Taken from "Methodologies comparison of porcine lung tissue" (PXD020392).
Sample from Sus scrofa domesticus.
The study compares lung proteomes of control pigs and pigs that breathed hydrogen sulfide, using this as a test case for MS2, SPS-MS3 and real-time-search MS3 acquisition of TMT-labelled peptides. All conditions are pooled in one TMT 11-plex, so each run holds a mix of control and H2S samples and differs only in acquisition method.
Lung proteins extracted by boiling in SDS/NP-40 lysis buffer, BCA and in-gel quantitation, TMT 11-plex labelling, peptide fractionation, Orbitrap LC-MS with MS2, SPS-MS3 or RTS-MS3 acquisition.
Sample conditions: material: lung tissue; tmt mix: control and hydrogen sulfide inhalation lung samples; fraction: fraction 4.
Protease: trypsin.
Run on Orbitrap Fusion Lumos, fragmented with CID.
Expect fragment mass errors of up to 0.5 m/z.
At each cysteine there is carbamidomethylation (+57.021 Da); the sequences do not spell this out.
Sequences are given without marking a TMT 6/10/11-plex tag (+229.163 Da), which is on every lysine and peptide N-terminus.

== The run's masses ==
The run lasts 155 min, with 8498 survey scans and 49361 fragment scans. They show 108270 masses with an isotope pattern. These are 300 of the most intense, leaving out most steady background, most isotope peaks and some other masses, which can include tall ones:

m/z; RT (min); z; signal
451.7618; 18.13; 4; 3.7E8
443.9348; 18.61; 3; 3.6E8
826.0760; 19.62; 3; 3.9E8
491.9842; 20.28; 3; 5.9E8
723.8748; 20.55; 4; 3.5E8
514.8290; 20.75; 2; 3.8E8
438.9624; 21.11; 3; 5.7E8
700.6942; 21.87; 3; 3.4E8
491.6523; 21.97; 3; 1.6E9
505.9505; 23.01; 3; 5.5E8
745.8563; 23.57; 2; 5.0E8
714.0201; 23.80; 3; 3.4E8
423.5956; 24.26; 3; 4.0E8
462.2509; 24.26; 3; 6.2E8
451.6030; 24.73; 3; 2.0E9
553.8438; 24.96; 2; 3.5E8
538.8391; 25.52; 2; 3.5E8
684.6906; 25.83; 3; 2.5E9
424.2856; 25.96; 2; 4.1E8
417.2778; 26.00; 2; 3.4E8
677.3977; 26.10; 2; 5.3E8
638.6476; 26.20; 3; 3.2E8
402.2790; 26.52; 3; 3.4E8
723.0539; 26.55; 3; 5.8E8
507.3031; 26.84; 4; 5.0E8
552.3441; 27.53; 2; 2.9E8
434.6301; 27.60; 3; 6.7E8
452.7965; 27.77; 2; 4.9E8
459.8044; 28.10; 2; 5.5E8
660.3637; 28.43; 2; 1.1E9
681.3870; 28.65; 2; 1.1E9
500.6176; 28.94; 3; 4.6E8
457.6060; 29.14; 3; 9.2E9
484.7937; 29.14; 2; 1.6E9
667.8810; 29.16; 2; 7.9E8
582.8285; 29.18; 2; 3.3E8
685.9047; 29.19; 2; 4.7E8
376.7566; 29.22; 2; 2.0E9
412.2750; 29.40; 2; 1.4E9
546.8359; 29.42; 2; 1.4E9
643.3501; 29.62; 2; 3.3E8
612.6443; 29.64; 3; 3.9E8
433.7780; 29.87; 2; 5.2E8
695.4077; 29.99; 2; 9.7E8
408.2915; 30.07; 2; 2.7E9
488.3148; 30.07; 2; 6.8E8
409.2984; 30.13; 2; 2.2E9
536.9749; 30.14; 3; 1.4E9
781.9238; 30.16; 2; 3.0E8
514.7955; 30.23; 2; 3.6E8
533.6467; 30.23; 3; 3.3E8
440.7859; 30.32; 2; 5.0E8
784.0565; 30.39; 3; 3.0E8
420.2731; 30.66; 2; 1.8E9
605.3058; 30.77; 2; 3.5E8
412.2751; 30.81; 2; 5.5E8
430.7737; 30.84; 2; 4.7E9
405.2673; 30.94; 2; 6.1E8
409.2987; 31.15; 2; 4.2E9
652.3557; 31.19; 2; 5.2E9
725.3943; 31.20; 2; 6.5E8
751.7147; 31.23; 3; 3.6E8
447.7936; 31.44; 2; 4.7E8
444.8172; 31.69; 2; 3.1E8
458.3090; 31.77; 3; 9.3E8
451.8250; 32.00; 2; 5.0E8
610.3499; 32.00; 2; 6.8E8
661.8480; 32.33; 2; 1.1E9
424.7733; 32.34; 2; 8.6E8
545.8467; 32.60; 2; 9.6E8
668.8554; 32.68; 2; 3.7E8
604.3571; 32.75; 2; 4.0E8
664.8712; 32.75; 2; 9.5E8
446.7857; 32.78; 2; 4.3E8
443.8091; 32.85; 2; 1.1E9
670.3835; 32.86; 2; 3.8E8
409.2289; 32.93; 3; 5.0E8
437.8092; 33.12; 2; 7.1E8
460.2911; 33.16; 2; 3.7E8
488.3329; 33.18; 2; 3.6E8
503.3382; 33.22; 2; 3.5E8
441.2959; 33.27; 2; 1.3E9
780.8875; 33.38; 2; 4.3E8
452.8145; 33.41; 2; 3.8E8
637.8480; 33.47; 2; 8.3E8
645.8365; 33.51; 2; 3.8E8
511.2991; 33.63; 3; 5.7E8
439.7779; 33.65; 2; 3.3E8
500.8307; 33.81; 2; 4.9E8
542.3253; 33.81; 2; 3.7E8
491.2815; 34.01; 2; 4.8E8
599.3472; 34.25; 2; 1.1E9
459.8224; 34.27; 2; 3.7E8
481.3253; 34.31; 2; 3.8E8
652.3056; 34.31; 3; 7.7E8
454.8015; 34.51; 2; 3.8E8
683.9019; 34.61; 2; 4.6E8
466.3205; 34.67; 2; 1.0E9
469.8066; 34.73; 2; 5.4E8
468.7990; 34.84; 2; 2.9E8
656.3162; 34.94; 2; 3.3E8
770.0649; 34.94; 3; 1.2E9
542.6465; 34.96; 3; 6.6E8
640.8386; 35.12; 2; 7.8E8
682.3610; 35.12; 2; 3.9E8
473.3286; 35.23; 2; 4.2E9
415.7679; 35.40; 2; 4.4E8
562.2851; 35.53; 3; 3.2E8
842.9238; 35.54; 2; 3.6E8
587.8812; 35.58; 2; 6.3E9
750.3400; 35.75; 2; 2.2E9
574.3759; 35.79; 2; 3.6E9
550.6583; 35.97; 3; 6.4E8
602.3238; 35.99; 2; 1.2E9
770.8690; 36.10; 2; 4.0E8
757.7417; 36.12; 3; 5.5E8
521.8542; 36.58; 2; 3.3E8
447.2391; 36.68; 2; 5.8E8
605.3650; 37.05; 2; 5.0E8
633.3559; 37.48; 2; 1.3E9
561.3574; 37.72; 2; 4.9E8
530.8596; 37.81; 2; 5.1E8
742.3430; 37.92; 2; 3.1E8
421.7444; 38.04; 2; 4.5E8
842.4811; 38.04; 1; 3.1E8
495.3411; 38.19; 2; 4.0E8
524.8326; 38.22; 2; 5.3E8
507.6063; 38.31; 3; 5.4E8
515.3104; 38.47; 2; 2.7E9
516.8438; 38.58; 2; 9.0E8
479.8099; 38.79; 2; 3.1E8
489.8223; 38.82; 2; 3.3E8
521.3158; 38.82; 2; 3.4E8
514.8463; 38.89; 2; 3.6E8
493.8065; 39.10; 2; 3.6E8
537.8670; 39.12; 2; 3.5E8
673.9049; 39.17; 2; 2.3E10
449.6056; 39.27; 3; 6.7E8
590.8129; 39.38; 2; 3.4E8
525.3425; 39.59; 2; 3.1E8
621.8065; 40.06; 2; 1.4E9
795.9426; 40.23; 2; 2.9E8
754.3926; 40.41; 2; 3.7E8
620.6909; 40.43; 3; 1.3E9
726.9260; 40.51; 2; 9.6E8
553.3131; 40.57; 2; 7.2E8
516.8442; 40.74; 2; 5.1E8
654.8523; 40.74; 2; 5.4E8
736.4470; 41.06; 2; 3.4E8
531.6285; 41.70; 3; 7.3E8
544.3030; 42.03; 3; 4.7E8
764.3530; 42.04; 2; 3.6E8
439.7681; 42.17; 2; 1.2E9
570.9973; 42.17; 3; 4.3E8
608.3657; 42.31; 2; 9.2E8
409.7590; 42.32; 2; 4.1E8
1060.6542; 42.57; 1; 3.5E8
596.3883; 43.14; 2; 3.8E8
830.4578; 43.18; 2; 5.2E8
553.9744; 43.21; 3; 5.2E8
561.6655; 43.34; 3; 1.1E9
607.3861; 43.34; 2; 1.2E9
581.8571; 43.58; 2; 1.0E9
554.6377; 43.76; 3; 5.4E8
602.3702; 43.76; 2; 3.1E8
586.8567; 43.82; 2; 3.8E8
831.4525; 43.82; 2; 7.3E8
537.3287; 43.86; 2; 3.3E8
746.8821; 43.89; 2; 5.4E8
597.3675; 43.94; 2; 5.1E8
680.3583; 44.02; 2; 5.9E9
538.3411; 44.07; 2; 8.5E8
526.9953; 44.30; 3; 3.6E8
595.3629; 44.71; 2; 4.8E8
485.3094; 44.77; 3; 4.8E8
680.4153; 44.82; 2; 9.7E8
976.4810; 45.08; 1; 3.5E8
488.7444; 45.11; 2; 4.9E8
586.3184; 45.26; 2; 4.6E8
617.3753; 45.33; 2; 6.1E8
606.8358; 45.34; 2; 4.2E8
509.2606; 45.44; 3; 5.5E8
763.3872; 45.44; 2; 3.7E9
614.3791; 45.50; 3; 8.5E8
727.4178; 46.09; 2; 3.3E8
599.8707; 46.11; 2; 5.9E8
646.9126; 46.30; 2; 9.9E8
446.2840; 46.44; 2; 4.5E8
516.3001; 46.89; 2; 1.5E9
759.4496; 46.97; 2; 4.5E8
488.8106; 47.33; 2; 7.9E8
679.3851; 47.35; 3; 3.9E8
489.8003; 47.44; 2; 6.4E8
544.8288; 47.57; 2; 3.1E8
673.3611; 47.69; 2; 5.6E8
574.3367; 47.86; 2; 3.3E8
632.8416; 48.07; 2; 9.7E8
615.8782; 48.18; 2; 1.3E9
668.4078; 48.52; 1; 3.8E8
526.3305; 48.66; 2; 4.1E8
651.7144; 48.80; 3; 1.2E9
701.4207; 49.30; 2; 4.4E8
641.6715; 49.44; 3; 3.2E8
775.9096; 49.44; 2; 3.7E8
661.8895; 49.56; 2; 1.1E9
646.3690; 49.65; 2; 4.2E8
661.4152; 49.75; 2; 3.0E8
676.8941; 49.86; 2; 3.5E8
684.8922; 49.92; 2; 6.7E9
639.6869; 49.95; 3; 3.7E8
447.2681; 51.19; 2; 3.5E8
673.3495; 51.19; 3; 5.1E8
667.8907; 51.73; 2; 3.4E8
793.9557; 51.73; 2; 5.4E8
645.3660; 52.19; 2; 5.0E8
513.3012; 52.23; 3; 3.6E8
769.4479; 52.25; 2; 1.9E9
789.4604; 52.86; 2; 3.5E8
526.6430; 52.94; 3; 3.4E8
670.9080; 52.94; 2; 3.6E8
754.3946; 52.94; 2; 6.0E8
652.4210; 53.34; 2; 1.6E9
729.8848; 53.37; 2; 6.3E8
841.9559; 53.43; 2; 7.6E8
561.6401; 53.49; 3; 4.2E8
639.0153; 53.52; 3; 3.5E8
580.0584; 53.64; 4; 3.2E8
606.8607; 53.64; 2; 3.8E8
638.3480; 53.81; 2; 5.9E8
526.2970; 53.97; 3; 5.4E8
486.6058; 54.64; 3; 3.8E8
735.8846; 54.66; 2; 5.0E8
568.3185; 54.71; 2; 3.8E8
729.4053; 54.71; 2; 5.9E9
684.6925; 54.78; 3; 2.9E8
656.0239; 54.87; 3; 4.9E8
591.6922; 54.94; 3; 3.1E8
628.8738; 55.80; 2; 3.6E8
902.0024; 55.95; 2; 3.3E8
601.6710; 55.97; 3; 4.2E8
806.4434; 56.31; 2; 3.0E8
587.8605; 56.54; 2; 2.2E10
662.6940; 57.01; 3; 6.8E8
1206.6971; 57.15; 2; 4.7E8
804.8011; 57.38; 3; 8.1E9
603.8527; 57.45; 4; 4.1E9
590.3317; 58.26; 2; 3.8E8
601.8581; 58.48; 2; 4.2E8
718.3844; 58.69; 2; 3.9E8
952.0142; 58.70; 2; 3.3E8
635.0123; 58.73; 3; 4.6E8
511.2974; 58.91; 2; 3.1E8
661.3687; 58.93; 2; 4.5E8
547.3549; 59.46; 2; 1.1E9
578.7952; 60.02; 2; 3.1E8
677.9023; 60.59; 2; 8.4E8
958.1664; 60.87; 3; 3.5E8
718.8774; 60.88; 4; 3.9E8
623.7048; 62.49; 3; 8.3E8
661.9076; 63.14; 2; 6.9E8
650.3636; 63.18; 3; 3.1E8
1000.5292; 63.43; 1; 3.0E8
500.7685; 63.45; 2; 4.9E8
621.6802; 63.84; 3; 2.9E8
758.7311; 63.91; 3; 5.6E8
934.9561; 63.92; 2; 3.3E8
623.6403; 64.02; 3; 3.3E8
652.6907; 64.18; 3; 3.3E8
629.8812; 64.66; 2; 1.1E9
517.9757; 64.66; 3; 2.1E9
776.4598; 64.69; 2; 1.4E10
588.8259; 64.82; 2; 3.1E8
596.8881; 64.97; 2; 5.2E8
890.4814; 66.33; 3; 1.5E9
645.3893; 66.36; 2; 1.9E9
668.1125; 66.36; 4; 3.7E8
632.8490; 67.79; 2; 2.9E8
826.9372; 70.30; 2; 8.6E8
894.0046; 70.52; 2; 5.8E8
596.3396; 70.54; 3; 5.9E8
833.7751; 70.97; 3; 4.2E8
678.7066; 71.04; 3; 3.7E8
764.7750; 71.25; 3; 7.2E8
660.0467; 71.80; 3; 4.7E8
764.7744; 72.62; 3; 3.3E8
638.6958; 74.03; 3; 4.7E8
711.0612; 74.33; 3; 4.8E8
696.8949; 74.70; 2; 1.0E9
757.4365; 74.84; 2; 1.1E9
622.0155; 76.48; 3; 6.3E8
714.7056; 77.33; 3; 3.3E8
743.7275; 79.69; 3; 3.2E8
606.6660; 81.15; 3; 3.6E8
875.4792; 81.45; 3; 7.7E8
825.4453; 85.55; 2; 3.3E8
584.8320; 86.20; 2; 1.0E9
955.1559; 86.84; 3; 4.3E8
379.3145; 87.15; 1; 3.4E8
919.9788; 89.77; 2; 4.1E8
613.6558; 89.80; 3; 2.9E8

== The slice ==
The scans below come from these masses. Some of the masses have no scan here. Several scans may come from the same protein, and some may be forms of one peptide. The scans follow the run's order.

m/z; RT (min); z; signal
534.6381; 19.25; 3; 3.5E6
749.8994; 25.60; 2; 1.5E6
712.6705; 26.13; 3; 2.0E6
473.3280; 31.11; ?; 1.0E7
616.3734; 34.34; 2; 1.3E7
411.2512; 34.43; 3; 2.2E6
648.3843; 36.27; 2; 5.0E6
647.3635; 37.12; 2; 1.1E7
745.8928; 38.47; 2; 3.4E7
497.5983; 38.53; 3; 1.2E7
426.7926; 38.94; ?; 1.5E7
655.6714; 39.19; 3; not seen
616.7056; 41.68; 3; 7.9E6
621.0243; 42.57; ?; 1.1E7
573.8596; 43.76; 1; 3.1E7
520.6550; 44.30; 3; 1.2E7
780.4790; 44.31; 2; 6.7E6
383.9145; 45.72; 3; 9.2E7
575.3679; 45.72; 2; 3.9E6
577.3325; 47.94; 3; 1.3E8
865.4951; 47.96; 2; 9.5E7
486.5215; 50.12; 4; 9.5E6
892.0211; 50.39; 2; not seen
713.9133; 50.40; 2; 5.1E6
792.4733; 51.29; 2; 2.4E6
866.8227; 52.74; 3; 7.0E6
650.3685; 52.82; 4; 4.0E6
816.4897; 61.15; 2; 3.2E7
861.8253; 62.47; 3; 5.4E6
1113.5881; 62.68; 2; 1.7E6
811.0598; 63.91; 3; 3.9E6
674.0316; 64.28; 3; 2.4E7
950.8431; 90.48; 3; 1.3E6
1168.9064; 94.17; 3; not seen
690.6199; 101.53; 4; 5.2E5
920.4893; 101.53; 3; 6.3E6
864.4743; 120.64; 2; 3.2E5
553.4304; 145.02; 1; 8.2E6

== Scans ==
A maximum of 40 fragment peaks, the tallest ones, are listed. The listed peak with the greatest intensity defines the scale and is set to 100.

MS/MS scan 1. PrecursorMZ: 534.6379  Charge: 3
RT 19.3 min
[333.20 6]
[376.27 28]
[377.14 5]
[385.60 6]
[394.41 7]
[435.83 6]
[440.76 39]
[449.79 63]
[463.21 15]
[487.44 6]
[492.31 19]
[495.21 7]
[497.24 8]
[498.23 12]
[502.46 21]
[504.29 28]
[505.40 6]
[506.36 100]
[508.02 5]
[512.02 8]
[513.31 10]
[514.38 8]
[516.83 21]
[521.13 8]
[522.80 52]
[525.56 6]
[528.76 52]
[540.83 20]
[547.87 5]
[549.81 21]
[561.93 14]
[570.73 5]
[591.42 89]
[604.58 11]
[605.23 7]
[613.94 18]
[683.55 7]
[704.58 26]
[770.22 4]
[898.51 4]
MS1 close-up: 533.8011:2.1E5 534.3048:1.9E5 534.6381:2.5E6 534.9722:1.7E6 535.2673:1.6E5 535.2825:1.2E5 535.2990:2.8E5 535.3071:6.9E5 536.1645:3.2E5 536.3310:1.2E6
Suggested sequence: AGHSTSQLSQK
Confidence: 99%
Runners-up: n/a
From: WD repeat-containing protein 37 (WDR37, A0A8D0TY98)
Fragment ions:
* 376.27 = y1
* 377.14 = y1 M+1
* 385.60 = b6++
* 440.76 = b7-H2O++
* 449.79 = b7++
* 495.21 = b3
* 504.29 = y2
* 505.40 = y2 M+1
* 506.36 = b8++
* 528.76 = precursor-H2O+++
* 540.83 = b9-H2O++
* 549.81 = b9++
* 591.42 = y3
* 613.94 = b10++ or y9-H2O++
* 683.55 = b5
* 704.58 = y4
* 770.22 = b6
* 898.51 = b7

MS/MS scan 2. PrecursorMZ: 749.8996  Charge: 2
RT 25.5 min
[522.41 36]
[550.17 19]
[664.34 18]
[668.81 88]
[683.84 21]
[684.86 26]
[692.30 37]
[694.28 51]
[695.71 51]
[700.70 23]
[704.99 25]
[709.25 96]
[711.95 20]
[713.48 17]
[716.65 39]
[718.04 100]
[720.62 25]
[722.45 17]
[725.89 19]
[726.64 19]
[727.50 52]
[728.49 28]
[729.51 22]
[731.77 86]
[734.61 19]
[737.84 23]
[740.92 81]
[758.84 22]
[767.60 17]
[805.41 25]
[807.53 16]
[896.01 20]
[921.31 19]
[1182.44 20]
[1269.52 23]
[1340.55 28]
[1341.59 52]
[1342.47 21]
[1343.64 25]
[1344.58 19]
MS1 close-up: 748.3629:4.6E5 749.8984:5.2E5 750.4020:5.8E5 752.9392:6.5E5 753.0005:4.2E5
Suggested sequence: STCNLGSSSK
Confidence: 90%
Runners-up: n/a
From: T-cell surface glycoprotein CD3 gamma chain (CD3G, Q5PXD3)
Fragment ions:
* 550.17 = y3 or a3
* 664.34 = a4
* 692.30 = b4
* 694.28 = y5
* 740.92 = precursor-H2O++
* 805.41 = b5
* 807.53 = y6
* 921.31 = y7
* 1182.44 = y9

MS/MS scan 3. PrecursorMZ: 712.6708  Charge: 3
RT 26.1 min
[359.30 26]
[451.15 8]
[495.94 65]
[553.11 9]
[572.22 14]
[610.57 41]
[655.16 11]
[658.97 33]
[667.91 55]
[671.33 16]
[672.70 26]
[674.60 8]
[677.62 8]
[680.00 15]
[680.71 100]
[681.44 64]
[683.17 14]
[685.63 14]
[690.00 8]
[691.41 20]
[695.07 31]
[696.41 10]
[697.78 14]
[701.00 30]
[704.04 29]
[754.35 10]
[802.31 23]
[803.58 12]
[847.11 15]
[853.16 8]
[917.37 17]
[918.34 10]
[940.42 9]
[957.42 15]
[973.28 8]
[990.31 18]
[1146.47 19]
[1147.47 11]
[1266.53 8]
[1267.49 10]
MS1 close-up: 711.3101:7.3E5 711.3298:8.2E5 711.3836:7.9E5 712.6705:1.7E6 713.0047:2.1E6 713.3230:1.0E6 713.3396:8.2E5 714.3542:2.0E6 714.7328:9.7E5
Suggested sequence: SREDTGDNDDTEGAIGVR
Confidence: 90%
Runners-up: n/a
From: Probable ATP-dependent RNA helicase DDX47 (A0A8D0X5Q9)
Fragment ions:
* 359.30 = b4++
* 451.15 = y9-NH3++
* 495.94 = b7++
* 553.11 = b8++
* 572.22 = y6
* 610.57 = b9++
* 667.91 = b10++
* 683.17 = y7-H2O
* 802.31 = y8
* 847.11 = b14++
* 917.37 = y9
* 918.34 = y9 M+1
* 973.28 = b7-NH3
* 990.31 = b7
* 1146.47 = y11
* 1147.47 = y11 M+1

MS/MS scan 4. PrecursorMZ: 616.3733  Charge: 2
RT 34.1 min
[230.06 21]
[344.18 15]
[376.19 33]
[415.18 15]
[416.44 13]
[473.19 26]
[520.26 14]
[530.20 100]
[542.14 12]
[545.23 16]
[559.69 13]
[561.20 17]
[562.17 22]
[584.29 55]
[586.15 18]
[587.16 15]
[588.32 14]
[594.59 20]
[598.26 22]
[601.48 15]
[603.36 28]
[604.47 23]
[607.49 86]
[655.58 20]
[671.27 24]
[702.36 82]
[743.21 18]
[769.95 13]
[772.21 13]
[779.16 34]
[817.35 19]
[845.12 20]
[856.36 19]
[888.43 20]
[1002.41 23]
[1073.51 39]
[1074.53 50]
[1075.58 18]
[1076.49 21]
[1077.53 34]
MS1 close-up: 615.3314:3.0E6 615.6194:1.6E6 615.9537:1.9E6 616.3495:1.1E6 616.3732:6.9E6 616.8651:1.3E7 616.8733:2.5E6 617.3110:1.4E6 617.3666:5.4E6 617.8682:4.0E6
Suggested sequence: NADVNLK
Confidence: 99%
Runners-up: n/a
From: Ankyrin repeat domain 22 (ANKRD22, A0A4X1V4U4)
Fragment ions:
* 344.18 = b1
* 376.19 = y1
* 415.18 = b2
* 530.20 = b3
* 603.36 = y3
* 607.49 = precursor-H2O++
* 702.36 = y4
* 743.21 = b5
* 817.35 = y5
* 856.36 = b6
* 888.43 = y6

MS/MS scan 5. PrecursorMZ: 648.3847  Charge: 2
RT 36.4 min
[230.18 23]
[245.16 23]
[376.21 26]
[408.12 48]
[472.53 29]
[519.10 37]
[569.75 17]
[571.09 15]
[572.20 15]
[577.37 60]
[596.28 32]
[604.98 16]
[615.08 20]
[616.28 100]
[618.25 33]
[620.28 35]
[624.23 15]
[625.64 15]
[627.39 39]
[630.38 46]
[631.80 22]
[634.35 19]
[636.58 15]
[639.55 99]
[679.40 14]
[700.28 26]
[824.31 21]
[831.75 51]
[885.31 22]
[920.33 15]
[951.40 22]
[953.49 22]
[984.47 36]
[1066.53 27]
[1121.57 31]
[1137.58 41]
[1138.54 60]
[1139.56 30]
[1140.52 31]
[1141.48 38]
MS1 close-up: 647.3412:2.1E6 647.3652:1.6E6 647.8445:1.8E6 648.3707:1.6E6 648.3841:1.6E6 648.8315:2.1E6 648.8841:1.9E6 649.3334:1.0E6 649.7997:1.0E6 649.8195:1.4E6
Suggested sequence: LEVSQVVHR
Confidence: 99%
Runners-up: n/a
From: Alpha-1-antichymotrypsin (A0A480Y8T9)
Fragment ions:
* 571.09 = b3
* 639.55 = precursor-H2O++
* 824.31 = y7
* 885.31 = b6
* 953.49 = y8
* 984.47 = b7
* 1121.57 = b8

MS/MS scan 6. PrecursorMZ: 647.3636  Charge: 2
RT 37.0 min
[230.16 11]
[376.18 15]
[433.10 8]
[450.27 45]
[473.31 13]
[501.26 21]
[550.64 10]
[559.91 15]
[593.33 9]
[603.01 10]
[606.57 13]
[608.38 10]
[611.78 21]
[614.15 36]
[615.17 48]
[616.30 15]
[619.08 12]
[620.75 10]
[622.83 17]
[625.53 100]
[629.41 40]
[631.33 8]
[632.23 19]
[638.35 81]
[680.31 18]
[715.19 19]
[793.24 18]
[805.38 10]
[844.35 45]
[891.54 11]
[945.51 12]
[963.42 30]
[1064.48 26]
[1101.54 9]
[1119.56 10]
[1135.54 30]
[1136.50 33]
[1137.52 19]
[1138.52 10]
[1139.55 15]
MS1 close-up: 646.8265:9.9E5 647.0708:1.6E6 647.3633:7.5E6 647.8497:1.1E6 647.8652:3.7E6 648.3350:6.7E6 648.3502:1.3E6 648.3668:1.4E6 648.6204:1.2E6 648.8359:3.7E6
Suggested sequence: TGLLTETSSR
Confidence: 99%
Runners-up: n/a
From: CAP-Gly domain containing linker protein 1 (CLIP1, F1REW5)
Fragment ions:
* 433.10 = y4-NH3
* 450.27 = y4
* 473.31 = a3
* 501.26 = b3
* 614.15 = b4
* 638.35 = precursor-H2O++
* 680.31 = y6
* 715.19 = b5
* 793.24 = y7
* 844.35 = b6
* 945.51 = b7
* 963.42 = y9
* 1101.54 = b9-H2O
* 1119.56 = b9

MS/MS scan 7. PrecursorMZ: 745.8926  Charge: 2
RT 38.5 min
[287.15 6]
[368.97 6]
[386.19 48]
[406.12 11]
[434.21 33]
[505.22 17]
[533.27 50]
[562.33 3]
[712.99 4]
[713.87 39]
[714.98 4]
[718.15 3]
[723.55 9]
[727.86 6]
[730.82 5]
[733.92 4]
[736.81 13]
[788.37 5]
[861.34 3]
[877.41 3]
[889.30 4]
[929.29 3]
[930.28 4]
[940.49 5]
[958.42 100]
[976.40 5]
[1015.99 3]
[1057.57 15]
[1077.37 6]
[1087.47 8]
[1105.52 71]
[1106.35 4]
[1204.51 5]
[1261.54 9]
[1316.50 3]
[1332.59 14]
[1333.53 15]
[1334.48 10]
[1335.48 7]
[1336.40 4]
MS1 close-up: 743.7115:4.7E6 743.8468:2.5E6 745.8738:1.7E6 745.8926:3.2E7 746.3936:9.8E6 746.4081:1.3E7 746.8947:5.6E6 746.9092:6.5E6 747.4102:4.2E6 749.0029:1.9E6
Suggested sequence: GFVPSATSEPGGR
Confidence: 99%
Runners-up: n/a
From: valine--tRNA ligase (A0A8D1LAQ7)
Fragment ions:
* 287.15 = b1
* 386.19 = y4
* 406.12 = a2
* 434.21 = b2
* 505.22 = a3
* 533.27 = b3
* 736.81 = precursor-H2O++
* 788.37 = b6
* 861.34 = y9
* 940.49 = y10-H2O
* 958.42 = y10
* 976.40 = b8
* 1057.57 = y11
* 1087.47 = b9-H2O
* 1105.52 = b9
* 1106.35 = b9 M+1
* 1204.51 = y12
* 1316.50 = b12

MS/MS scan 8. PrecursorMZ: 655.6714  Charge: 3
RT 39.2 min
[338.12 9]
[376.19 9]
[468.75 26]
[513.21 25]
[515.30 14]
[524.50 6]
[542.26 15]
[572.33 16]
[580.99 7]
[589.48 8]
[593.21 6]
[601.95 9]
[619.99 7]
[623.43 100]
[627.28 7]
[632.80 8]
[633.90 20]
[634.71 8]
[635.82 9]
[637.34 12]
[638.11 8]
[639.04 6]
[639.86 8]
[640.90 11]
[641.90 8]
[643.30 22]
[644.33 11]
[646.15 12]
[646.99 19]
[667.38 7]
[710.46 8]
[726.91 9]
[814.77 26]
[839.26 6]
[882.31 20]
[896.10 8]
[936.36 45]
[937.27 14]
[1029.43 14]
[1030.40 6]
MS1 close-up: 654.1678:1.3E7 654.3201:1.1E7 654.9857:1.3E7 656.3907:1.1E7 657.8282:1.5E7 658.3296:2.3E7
Suggested sequence: GPEPGSQFPEGEHVIR
Confidence: 99%
Runners-up: n/a
From: Sushi repeat-containing protein SRPX2 (SRPX2, A0A4X1W4A0)
Fragment ions:
* 468.75 = y8++
* 513.21 = b3
* 515.30 = b8++
* 542.26 = y9++
* 640.90 = y11-H2O++
* 667.38 = b5
* 710.46 = y6
* 726.91 = y13++
* 882.31 = b7
* 896.10 = b15++
* 936.36 = y8
* 937.27 = y8 M+1
* 1029.43 = b8
* 1030.40 = b8 M+1

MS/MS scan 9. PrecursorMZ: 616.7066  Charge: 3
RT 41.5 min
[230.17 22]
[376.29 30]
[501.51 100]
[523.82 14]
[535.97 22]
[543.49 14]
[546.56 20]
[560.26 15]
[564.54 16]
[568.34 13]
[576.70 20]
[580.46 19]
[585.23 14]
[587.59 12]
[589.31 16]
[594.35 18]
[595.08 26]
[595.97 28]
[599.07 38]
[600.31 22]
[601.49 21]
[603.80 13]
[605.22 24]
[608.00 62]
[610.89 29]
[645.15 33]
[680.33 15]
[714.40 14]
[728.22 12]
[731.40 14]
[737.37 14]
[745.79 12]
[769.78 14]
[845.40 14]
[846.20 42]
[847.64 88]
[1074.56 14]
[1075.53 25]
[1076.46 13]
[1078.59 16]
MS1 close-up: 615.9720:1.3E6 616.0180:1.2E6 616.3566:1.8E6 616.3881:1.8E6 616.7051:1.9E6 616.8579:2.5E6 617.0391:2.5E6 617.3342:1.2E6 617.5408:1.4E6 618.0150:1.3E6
Suggested sequence: EKENSLEAIK
Confidence: 98%
Runners-up: n/a
From: CAP-Gly domain containing linker protein 1 (CLIP1, F1REW5)
Fragment ions:
* 376.29 = y1
* 523.82 = b5++
* 560.26 = y3
* 580.46 = b6++
* 610.89 = precursor-H2O+++
* 645.15 = b7++
* 680.33 = b8++
* 745.79 = y9++
* 845.40 = b3

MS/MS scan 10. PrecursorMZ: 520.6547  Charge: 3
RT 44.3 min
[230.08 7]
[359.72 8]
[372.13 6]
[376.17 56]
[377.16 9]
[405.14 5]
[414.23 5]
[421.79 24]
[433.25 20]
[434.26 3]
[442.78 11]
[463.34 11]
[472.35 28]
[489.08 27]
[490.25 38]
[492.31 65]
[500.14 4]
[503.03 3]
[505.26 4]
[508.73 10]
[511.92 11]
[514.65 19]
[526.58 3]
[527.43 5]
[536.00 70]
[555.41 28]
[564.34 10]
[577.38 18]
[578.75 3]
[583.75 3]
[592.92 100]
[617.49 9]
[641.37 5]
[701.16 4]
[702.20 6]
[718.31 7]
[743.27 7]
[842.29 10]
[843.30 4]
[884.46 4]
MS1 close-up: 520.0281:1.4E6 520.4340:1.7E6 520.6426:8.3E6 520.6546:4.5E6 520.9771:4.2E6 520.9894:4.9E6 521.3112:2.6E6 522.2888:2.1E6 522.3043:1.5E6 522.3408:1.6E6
Suggested sequence: AIVQSVGVSGGK
Confidence: 99%
Runners-up: n/a
From: Apoptosis-inducing factor 1, mitochondrial (AIFM1, A0A0B8RTX7)
Fragment ions:
* 376.17 = y1
* 377.16 = y1 M+1
* 433.25 = y2
* 434.26 = y2 M+1
* 442.78 = b7++
* 472.35 = y3-H2O
* 490.25 = y3
* 492.31 = b8++
* 514.65 = precursor-H2O+++
* 536.00 = b9++
* 555.41 = b10-H2O++
* 564.34 = b10++
* 577.38 = y4
* 583.75 = b11-H2O++
* 592.92 = b11++
* 641.37 = b4
* 884.46 = b7

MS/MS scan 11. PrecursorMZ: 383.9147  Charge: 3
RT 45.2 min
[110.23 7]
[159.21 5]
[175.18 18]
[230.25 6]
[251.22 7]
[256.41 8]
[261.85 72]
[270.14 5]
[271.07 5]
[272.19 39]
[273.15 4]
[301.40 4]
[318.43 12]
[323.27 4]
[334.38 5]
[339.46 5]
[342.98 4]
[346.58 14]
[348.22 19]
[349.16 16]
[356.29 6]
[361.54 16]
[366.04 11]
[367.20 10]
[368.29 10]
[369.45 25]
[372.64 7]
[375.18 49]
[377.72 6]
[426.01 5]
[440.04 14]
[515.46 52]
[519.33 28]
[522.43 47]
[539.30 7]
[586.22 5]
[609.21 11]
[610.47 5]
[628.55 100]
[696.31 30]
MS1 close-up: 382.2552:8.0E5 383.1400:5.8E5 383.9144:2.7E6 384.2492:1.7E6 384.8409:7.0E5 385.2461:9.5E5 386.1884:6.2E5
Suggested sequence: ITALHLPR
Confidence: 99%
Runners-up: n/a
From: Alpha-1-antichymotrypsin (A0A480Y8T9)
Fragment ions:
* 110.23 = imm. H
* 175.18 = y1
* 261.85 = y4++
* 272.19 = y2
* 318.43 = y5++
* 368.29 = y3-NH3
* 440.04 = b6++
* 515.46 = b3
* 522.43 = y4
* 610.47 = b4-H2O
* 628.55 = b4

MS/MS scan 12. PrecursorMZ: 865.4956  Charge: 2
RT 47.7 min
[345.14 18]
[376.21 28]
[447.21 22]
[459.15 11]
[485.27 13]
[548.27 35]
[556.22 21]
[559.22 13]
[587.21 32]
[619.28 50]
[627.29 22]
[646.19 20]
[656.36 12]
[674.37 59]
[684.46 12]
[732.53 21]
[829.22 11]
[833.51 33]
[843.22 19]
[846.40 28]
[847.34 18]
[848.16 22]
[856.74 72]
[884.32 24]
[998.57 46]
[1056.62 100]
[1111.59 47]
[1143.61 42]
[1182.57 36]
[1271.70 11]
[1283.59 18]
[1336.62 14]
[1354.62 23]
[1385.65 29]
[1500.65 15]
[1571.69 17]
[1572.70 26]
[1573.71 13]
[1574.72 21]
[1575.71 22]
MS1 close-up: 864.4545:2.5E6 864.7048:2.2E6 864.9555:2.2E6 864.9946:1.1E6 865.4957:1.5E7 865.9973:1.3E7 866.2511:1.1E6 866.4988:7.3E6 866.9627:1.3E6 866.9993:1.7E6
Suggested sequence: DNQSPINIATAK
Confidence: 99%
Runners-up: n/a
From: Carbonic anhydrase 4 (CA4, A0A8D1G474)
Fragment ions:
* 345.14 = b1
* 376.21 = y1
* 447.21 = y2
* 459.15 = b2
* 548.27 = y3
* 559.22 = a3
* 587.21 = b3
* 619.28 = y4
* 627.29 = y10-H2O++
* 646.19 = a4
* 656.36 = b4-H2O
* 674.37 = b4
* 684.46 = y11-H2O++
* 732.53 = y5
* 846.40 = y6
* 847.34 = y6 M+1
* 856.74 = precursor-H2O++
* 884.32 = b6
* 998.57 = b7
* 1056.62 = y8
* 1111.59 = b8
* 1143.61 = y9
* 1182.57 = b9
* 1271.70 = y10
* 1283.59 = b10
* 1336.62 = b11-H2O
* 1354.62 = b11
* 1385.65 = y11

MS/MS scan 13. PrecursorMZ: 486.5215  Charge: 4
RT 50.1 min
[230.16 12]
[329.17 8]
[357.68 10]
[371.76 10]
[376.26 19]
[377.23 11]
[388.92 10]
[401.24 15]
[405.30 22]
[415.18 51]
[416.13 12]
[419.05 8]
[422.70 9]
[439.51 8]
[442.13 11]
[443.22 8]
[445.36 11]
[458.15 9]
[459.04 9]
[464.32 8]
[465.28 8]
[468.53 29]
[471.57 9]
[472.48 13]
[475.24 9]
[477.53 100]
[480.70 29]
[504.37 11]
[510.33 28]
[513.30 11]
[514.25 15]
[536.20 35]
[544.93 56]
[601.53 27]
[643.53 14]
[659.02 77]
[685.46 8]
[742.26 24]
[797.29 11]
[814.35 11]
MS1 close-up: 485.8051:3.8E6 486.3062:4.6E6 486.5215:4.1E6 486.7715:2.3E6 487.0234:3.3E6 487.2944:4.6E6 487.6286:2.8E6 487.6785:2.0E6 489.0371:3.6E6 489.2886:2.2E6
Suggested sequence: ANPDDLQALHTLHLR
Confidence: 99%
Runners-up: n/a
From: Calpain-5 (CAPN5, A0A8D1G913)
Fragment ions:
* 388.92 = y6++
* 415.18 = b2
* 416.13 = b2 M+1
* 445.36 = y7++
* 480.70 = y8++
* 544.93 = y9++
* 601.53 = y10++
* 659.02 = y11++
* 742.26 = b5

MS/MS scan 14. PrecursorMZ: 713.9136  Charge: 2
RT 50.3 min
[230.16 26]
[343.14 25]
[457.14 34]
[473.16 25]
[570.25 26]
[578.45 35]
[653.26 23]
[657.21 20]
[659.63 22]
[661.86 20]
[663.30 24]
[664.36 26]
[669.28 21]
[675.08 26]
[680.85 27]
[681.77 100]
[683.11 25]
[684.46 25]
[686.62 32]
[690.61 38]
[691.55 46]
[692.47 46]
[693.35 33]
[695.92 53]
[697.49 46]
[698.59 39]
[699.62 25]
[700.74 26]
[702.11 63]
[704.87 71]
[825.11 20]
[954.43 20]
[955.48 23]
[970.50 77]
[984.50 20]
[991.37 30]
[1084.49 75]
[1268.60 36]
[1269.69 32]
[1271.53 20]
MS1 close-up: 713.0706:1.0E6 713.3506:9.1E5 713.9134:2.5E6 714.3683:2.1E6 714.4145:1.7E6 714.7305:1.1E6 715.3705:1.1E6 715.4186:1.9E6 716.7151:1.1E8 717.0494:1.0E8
Suggested sequence: INPVTAENALR
Confidence: 99%
Runners-up: n/a
From: Neurobeachin like 1 (A0A8D1GDY9)
Fragment ions:
* 343.14 = b1
* 457.14 = b2
* 473.16 = y4
* 653.26 = b4
* 704.87 = precursor-H2O++
* 954.43 = b7
* 970.50 = y9
* 1084.49 = y10

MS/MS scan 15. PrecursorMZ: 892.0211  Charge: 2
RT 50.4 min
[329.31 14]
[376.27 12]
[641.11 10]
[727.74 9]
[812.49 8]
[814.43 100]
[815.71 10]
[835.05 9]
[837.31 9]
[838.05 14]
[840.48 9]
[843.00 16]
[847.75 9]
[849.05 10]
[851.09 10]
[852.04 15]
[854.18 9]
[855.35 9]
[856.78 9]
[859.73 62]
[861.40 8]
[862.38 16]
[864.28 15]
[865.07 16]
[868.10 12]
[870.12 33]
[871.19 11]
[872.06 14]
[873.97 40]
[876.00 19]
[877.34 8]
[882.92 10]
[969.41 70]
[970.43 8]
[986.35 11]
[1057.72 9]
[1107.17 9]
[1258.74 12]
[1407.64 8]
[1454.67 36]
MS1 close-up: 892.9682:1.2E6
Suggested sequence: VPVSNAGDPEIVK
Confidence: 99%
Runners-up: n/a
From: Nardilysin (NRDC, A0A287AAA2)
Fragment ions:
* 329.31 = b1
* 376.27 = y1
* 727.74 = y12++
* 814.43 = y5
* 837.31 = b7-NH3
* 854.18 = b7
* 882.92 = precursor-H2O++
* 969.41 = b8
* 970.43 = b8 M+1
* 986.35 = y7
* 1057.72 = y8
* 1258.74 = y10
* 1407.64 = b12
* 1454.67 = y12

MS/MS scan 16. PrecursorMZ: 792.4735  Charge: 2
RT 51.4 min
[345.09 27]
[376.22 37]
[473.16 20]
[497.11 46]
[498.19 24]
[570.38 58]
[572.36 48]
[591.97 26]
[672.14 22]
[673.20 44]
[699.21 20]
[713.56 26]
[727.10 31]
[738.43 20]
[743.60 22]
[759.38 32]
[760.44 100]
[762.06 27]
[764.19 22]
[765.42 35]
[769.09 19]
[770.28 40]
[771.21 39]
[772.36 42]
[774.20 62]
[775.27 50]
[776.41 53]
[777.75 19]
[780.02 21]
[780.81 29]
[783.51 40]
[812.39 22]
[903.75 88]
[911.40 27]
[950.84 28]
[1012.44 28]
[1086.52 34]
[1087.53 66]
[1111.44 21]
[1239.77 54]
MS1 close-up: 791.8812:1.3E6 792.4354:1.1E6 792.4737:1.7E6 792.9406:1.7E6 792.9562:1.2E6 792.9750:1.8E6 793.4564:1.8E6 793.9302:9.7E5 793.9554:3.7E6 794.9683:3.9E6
Suggested sequence: DPQELVTPVK
Confidence: 99%
Runners-up: n/a
From: Inositol 1,4,5-trisphosphate receptor (ITPR3, A0A8D0YAW7)
Fragment ions:
* 345.09 = b1
* 376.22 = y1
* 570.38 = b3
* 572.36 = y3
* 673.20 = y4
* 699.21 = b4
* 772.36 = y5
* 783.51 = precursor-H2O++
* 812.39 = b5
* 911.40 = b6
* 1012.44 = b7
* 1239.77 = y9

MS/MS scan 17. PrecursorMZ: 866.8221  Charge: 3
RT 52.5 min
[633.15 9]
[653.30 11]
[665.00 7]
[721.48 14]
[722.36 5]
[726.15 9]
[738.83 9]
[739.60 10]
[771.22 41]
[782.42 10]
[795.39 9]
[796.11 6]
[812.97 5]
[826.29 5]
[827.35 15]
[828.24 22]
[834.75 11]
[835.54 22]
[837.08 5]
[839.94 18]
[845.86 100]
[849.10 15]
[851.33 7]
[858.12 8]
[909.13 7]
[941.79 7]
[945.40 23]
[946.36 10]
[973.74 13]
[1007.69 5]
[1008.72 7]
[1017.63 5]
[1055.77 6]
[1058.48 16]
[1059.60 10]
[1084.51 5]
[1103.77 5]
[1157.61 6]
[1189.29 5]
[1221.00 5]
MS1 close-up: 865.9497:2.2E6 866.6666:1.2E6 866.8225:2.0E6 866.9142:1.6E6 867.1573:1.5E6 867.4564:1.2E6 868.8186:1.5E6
Suggested sequence: QKPGQSPM(ox)LVIYEYNK
Confidence: 99%
Runners-up: n/a
From: Ig-like domain-containing protein (A0A8D0K5I5)
Fragment ions:
* 653.30 = y3
* 665.00 = b8++
* 721.48 = b9++
* 771.22 = b10++
* 782.42 = y4
* 795.39 = b3-NH3
* 827.35 = b11++
* 909.13 = b12++
* 945.40 = y5
* 946.36 = y5 M+1
* 973.74 = b13++
* 1058.48 = y6
* 1059.60 = y6 M+1
* 1084.51 = b6
* 1157.61 = y7

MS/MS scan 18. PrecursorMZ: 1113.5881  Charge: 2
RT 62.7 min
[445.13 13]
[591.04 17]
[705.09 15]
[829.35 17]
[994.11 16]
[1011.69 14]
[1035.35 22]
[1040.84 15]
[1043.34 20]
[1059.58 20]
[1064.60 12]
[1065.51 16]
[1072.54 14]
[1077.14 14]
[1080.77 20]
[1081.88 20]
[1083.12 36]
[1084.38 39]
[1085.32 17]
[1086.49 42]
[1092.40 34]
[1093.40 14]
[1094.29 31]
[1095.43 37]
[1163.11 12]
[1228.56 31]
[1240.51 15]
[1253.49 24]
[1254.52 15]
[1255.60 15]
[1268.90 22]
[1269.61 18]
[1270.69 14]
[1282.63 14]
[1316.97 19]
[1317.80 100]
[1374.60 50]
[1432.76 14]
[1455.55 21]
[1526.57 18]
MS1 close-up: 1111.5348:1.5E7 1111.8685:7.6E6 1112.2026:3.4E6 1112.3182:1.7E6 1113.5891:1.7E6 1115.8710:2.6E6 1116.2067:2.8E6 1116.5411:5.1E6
Suggested sequence: QSVFGGPSLPAGAGAPEALDR
Confidence: 60%
Runners-up: n/a
From: Inositol 1,4,5-trisphosphate receptor (ITPR3, A0A8D0YAW7), if the peptide is right
Fragment ions:
* 445.13 = b2
* 1455.55 = b14
* 1526.57 = b15

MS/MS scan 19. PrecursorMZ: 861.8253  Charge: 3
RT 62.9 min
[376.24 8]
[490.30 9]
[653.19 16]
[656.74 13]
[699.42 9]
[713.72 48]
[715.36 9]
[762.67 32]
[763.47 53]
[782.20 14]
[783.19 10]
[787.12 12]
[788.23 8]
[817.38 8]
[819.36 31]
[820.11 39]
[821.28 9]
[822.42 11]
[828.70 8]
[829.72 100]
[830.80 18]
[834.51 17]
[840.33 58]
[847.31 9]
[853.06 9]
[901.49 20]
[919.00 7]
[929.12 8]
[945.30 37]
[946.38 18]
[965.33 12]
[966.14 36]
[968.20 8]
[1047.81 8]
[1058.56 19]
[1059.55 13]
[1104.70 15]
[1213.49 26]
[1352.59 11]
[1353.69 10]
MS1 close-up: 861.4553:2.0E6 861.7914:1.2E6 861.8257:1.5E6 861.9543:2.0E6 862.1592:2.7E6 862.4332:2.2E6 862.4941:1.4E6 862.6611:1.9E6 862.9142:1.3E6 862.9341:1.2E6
Suggested sequence: QKPGQSPMLVIYEYNK selected as M+1
Confidence: 90%
Runners-up: QKPGQ(deam)SPMLVIYEYNK [5%]
From: Ig-like domain-containing protein (A0A8D0K5I5)
Fragment ions (first sequence):
* 376.24 = y1
* 490.30 = y2
* 653.19 = y3
* 656.74 = b8++
* 713.72 = b9++
* 715.36 = b2
* 762.67 = b10++
* 782.20 = y4
* 819.36 = b11++
* 901.49 = b12++
* 945.30 = y5
* 946.38 = y5 M+1
* 965.33 = b13++
* 1058.56 = y6
* 1059.55 = y6 M+1

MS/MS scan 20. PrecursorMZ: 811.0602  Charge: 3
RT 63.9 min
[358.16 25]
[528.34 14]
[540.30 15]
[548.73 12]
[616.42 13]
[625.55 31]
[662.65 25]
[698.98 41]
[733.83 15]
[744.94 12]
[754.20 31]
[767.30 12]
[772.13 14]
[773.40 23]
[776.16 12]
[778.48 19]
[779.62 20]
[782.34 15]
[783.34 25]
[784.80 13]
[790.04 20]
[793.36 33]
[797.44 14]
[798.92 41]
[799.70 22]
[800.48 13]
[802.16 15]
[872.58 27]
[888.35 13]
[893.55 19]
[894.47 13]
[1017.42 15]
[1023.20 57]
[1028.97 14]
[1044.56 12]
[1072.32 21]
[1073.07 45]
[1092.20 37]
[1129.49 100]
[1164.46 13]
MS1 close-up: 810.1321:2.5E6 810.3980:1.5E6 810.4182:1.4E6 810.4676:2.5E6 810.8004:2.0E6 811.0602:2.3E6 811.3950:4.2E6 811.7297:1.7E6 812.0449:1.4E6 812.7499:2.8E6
Suggested sequence: SVTQMVM(ox)GSTFEDEQEVIR
Confidence: 75%
Runners-up: SVTQM(ox)VMGSTFEDEQEVIR [15%]
From: Neurobeachin like 1 (A0A8D1GDY9)
Fragment ions (first sequence):
* 625.55 = b10-H2O++
* 698.98 = b11-H2O++
* 773.40 = y6
* 888.35 = y7
* 1017.42 = y8
* 1023.20 = b16++
* 1129.49 = b18++
* 1164.46 = y9

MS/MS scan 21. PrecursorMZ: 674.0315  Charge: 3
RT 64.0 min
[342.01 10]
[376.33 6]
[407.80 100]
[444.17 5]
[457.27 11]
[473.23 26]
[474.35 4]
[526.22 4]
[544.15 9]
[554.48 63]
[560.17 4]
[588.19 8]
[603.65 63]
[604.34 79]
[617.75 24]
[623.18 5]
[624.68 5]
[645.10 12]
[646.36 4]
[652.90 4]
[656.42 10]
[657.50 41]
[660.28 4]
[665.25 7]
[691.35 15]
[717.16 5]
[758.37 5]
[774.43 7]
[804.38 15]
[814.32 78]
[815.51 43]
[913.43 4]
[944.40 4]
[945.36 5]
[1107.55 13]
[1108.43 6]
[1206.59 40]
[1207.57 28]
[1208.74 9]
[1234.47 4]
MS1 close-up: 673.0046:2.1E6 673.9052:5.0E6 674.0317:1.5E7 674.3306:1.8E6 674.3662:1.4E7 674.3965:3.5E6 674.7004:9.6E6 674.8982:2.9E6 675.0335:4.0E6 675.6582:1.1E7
Suggested sequence: VLCGGDLYVPEDPK
Confidence: 99%
Runners-up: n/a
From: 4-trimethylaminobutyraldehyde dehydrogenase (ALDH9A1, Q29228)
Fragment ions:
* 376.33 = y1
* 407.80 = y5++
* 457.27 = y6++
* 473.23 = y2
* 474.35 = y2 M+1
* 554.48 = b8++
* 588.19 = y3
* 603.65 = b9++
* 774.43 = b12++
* 814.32 = y5
* 815.51 = y5 M+1
* 913.43 = y6
* 944.40 = b7
* 1107.55 = b8
* 1108.43 = b8 M+1
* 1206.59 = b9
* 1207.57 = b9 M+1

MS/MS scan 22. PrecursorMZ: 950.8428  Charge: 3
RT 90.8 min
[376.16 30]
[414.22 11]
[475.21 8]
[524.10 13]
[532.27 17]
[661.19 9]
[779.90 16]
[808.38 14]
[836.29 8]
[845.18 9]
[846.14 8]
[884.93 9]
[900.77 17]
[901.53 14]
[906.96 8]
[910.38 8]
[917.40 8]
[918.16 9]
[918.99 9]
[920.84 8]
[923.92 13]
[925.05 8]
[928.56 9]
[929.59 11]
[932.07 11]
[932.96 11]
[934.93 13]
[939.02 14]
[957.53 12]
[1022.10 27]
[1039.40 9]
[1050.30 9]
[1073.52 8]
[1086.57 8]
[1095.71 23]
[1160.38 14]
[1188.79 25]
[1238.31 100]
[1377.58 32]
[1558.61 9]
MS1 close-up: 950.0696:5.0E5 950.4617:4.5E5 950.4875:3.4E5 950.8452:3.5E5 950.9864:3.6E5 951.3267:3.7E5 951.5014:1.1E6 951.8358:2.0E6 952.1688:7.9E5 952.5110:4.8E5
Suggested sequence: IAPPGNYDTSDVVLELEFEGVK
Confidence: 90%
Runners-up: n/a
From: V-type proton ATPase catalytic subunit A (ATP6V1A, Q29048)
Fragment ions:
* 376.16 = y1
* 414.22 = b2
* 475.21 = y2
* 532.27 = y3
* 661.19 = y4
* 779.90 = b13++
* 808.38 = y5
* 836.29 = b14++
* 900.77 = b15++
* 957.53 = b16++
* 1022.10 = b17++
* 1039.40 = b8-H2O
* 1086.57 = b18-H2O++
* 1095.71 = b18++
* 1160.38 = b19++
* 1188.79 = b20++
* 1238.31 = b21++
* 1558.61 = b13

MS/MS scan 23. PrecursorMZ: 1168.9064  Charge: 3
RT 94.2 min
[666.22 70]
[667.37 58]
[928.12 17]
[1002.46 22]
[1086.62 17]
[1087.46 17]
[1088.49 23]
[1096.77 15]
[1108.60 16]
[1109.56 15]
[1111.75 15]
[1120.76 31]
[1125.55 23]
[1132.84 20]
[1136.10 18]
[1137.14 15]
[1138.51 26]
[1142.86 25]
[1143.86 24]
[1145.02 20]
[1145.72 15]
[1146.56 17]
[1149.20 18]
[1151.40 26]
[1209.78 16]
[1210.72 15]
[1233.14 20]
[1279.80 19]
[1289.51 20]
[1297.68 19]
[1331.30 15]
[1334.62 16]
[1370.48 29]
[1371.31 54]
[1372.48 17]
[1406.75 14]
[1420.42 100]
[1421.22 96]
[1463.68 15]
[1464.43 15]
Suggested sequence: AMTPEQEETASLLSSVTQGVESAYVSPSGYR selected as M+1
Confidence: 60%
Runners-up: n/a
From: Rab GTPase-binding effector protein 1 (RABEP1, A0A4X1UNH9), if the peptide is right
Fragment ions:
* 666.22 = y6
* 1086.62 = y10 or b19-H2O++
* 1120.76 = y22-H2O++
* 1136.10 = b20-H2O++
* 1209.78 = b21++
* 1279.80 = b23-H2O++
* 1289.51 = a10
* 1370.48 = b24++
* 1371.31 = y13
* 1372.48 = y13 M+1
* 1463.68 = b26++

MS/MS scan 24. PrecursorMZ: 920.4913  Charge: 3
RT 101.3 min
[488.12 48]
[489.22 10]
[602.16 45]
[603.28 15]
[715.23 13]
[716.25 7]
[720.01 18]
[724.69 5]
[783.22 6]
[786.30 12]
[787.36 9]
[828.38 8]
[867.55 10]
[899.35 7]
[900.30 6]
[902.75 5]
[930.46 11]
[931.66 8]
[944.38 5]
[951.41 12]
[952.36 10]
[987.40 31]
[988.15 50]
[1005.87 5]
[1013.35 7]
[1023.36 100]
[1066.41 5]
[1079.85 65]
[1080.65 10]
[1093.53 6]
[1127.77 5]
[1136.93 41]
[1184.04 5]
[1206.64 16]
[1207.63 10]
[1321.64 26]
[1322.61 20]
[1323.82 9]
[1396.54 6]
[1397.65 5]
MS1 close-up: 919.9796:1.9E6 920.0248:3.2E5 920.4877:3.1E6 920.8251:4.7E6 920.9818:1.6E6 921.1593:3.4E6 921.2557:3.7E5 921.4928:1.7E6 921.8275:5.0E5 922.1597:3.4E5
Suggested sequence: IEPLTFYLDPQWQLALNPSER
Confidence: 99%
Runners-up: n/a
From: Alkaline phosphodiesterase I (ENPP1, A0A0B8S088)
Fragment ions:
* 488.12 = y4
* 489.22 = y4 M+1
* 602.16 = y5
* 603.28 = y5 M+1
* 715.23 = y6
* 716.25 = y6 M+1
* 720.01 = y12++
* 786.30 = y7
* 899.35 = y8
* 930.46 = b6
* 987.40 = b14++
* 1023.36 = b15++
* 1079.85 = b16++
* 1093.53 = b7
* 1136.93 = b17++
* 1206.64 = b8
* 1207.63 = b8 M+1
* 1321.64 = b9
* 1322.61 = b9 M+1

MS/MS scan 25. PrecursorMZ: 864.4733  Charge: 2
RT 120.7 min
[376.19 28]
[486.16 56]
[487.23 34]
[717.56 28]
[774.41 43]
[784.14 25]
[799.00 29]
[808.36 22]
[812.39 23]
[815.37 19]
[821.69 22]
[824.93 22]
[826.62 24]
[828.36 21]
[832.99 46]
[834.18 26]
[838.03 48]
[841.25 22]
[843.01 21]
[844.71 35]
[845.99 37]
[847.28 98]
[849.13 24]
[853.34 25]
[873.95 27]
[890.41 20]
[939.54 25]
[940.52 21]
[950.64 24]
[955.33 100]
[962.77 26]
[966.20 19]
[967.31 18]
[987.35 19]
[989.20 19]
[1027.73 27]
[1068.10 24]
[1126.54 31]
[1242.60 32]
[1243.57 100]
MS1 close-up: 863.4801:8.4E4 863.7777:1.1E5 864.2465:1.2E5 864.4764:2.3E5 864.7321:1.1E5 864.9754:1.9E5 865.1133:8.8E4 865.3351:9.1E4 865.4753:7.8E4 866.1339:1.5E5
Suggested sequence: no reliable match

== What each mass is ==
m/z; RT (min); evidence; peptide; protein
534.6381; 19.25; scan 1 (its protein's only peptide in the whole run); AGHSTSQLSQK; WDR37 (rests on one peptide)
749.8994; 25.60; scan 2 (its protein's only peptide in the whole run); STCNLGSSSK; CD3G (rests on one peptide)
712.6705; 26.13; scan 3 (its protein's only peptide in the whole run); SREDTGDNDDTEGAIGVR; Probable ATP-dependent RNA helicase DDX47 (A0A8D0X5Q9) (rests on one peptide)
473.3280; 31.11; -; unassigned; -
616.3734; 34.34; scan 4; NADVNLK; ANKRD22
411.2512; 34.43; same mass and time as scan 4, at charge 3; NADVNLK; ANKRD22
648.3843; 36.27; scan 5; LEVSQVVHR; Alpha-1-antichymotrypsin (A0A480Y8T9)
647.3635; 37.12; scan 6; TGLLTETSSR; CLIP1
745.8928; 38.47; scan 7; GFVPSATSEPGGR; valine--tRNA ligase (A0A8D1LAQ7)
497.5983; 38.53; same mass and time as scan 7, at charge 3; GFVPSATSEPGGR; valine--tRNA ligase (A0A8D1LAQ7)
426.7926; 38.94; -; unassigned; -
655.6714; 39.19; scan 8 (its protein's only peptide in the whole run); GPEPGSQFPEGEHVIR; SRPX2 (rests on one peptide)
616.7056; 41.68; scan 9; EKENSLEAIK; CLIP1
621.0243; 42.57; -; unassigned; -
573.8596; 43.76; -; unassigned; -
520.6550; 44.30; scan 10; AIVQSVGVSGGK; AIFM1
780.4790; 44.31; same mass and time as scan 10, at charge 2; AIVQSVGVSGGK; AIFM1
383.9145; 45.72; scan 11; ITALHLPR; Alpha-1-antichymotrypsin (A0A480Y8T9)
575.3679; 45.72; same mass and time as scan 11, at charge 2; ITALHLPR; Alpha-1-antichymotrypsin (A0A480Y8T9)
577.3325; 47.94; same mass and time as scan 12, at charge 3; DNQSPINIATAK; CA4
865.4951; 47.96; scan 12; DNQSPINIATAK; CA4
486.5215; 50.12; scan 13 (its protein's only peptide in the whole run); ANPDDLQALHTLHLR; CAPN5 (rests on one peptide)
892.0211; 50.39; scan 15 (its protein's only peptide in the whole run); VPVSNAGDPEIVK; NRDC (rests on one peptide)
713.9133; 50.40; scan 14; INPVTAENALR; Neurobeachin like 1 (A0A8D1GDY9)
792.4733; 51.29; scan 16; DPQELVTPVK; ITPR3
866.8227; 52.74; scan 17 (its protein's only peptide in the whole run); QKPGQSPM(ox)LVIYEYNK; Ig-like domain-containing protein (A0A8D0K5I5) (rests on one peptide)
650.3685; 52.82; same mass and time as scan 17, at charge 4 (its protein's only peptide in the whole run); QKPGQSPM(ox)LVIYEYNK; Ig-like domain-containing protein (A0A8D0K5I5) (rests on one peptide)
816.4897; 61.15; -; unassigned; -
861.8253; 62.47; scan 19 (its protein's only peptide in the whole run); QKPGQSPMLVIYEYNK selected as M+1; Ig-like domain-containing protein (A0A8D0K5I5) (rests on one peptide)
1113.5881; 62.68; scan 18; QSVFGGPSLPAGAGAPEALDR (uncertain); ITPR3, if the peptide is right
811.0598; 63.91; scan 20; SVTQMVM(ox)GSTFEDEQEVIR (site uncertain); Neurobeachin like 1 (A0A8D1GDY9)
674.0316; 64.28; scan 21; VLCGGDLYVPEDPK; ALDH9A1
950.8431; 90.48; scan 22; IAPPGNYDTSDVVLELEFEGVK; ATP6V1A
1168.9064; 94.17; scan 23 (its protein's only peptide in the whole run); AMTPEQEETASLLSSVTQGVESAYVSPSGYR selected as M+1 (uncertain); RABEP1, if the peptide is right (rests on one peptide)
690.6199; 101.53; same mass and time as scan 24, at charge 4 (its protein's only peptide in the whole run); IEPLTFYLDPQWQLALNPSER; ENPP1 (rests on one peptide)
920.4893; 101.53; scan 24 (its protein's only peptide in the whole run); IEPLTFYLDPQWQLALNPSER; ENPP1 (rests on one peptide)
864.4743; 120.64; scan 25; unassigned; -
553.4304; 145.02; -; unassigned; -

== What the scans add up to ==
- Scans 5 and 11: 2 peptides of Alpha-1-antichymotrypsin (A0A480Y8T9). These scans cover residues 236-243 and 280-288 of its 348 residues.
- Scans 6 and 9: 2 peptides of CAP-Gly domain containing linker protein 1 (CLIP1, F1REW5). These scans cover residues 332-341 and 704-713 of its 2193 residues.
- Scans 14 and 20: 2 peptides of Neurobeachin like 1 (A0A8D1GDY9). These scans cover residues 1610-1620 and 2910-2928 of its 3160 residues.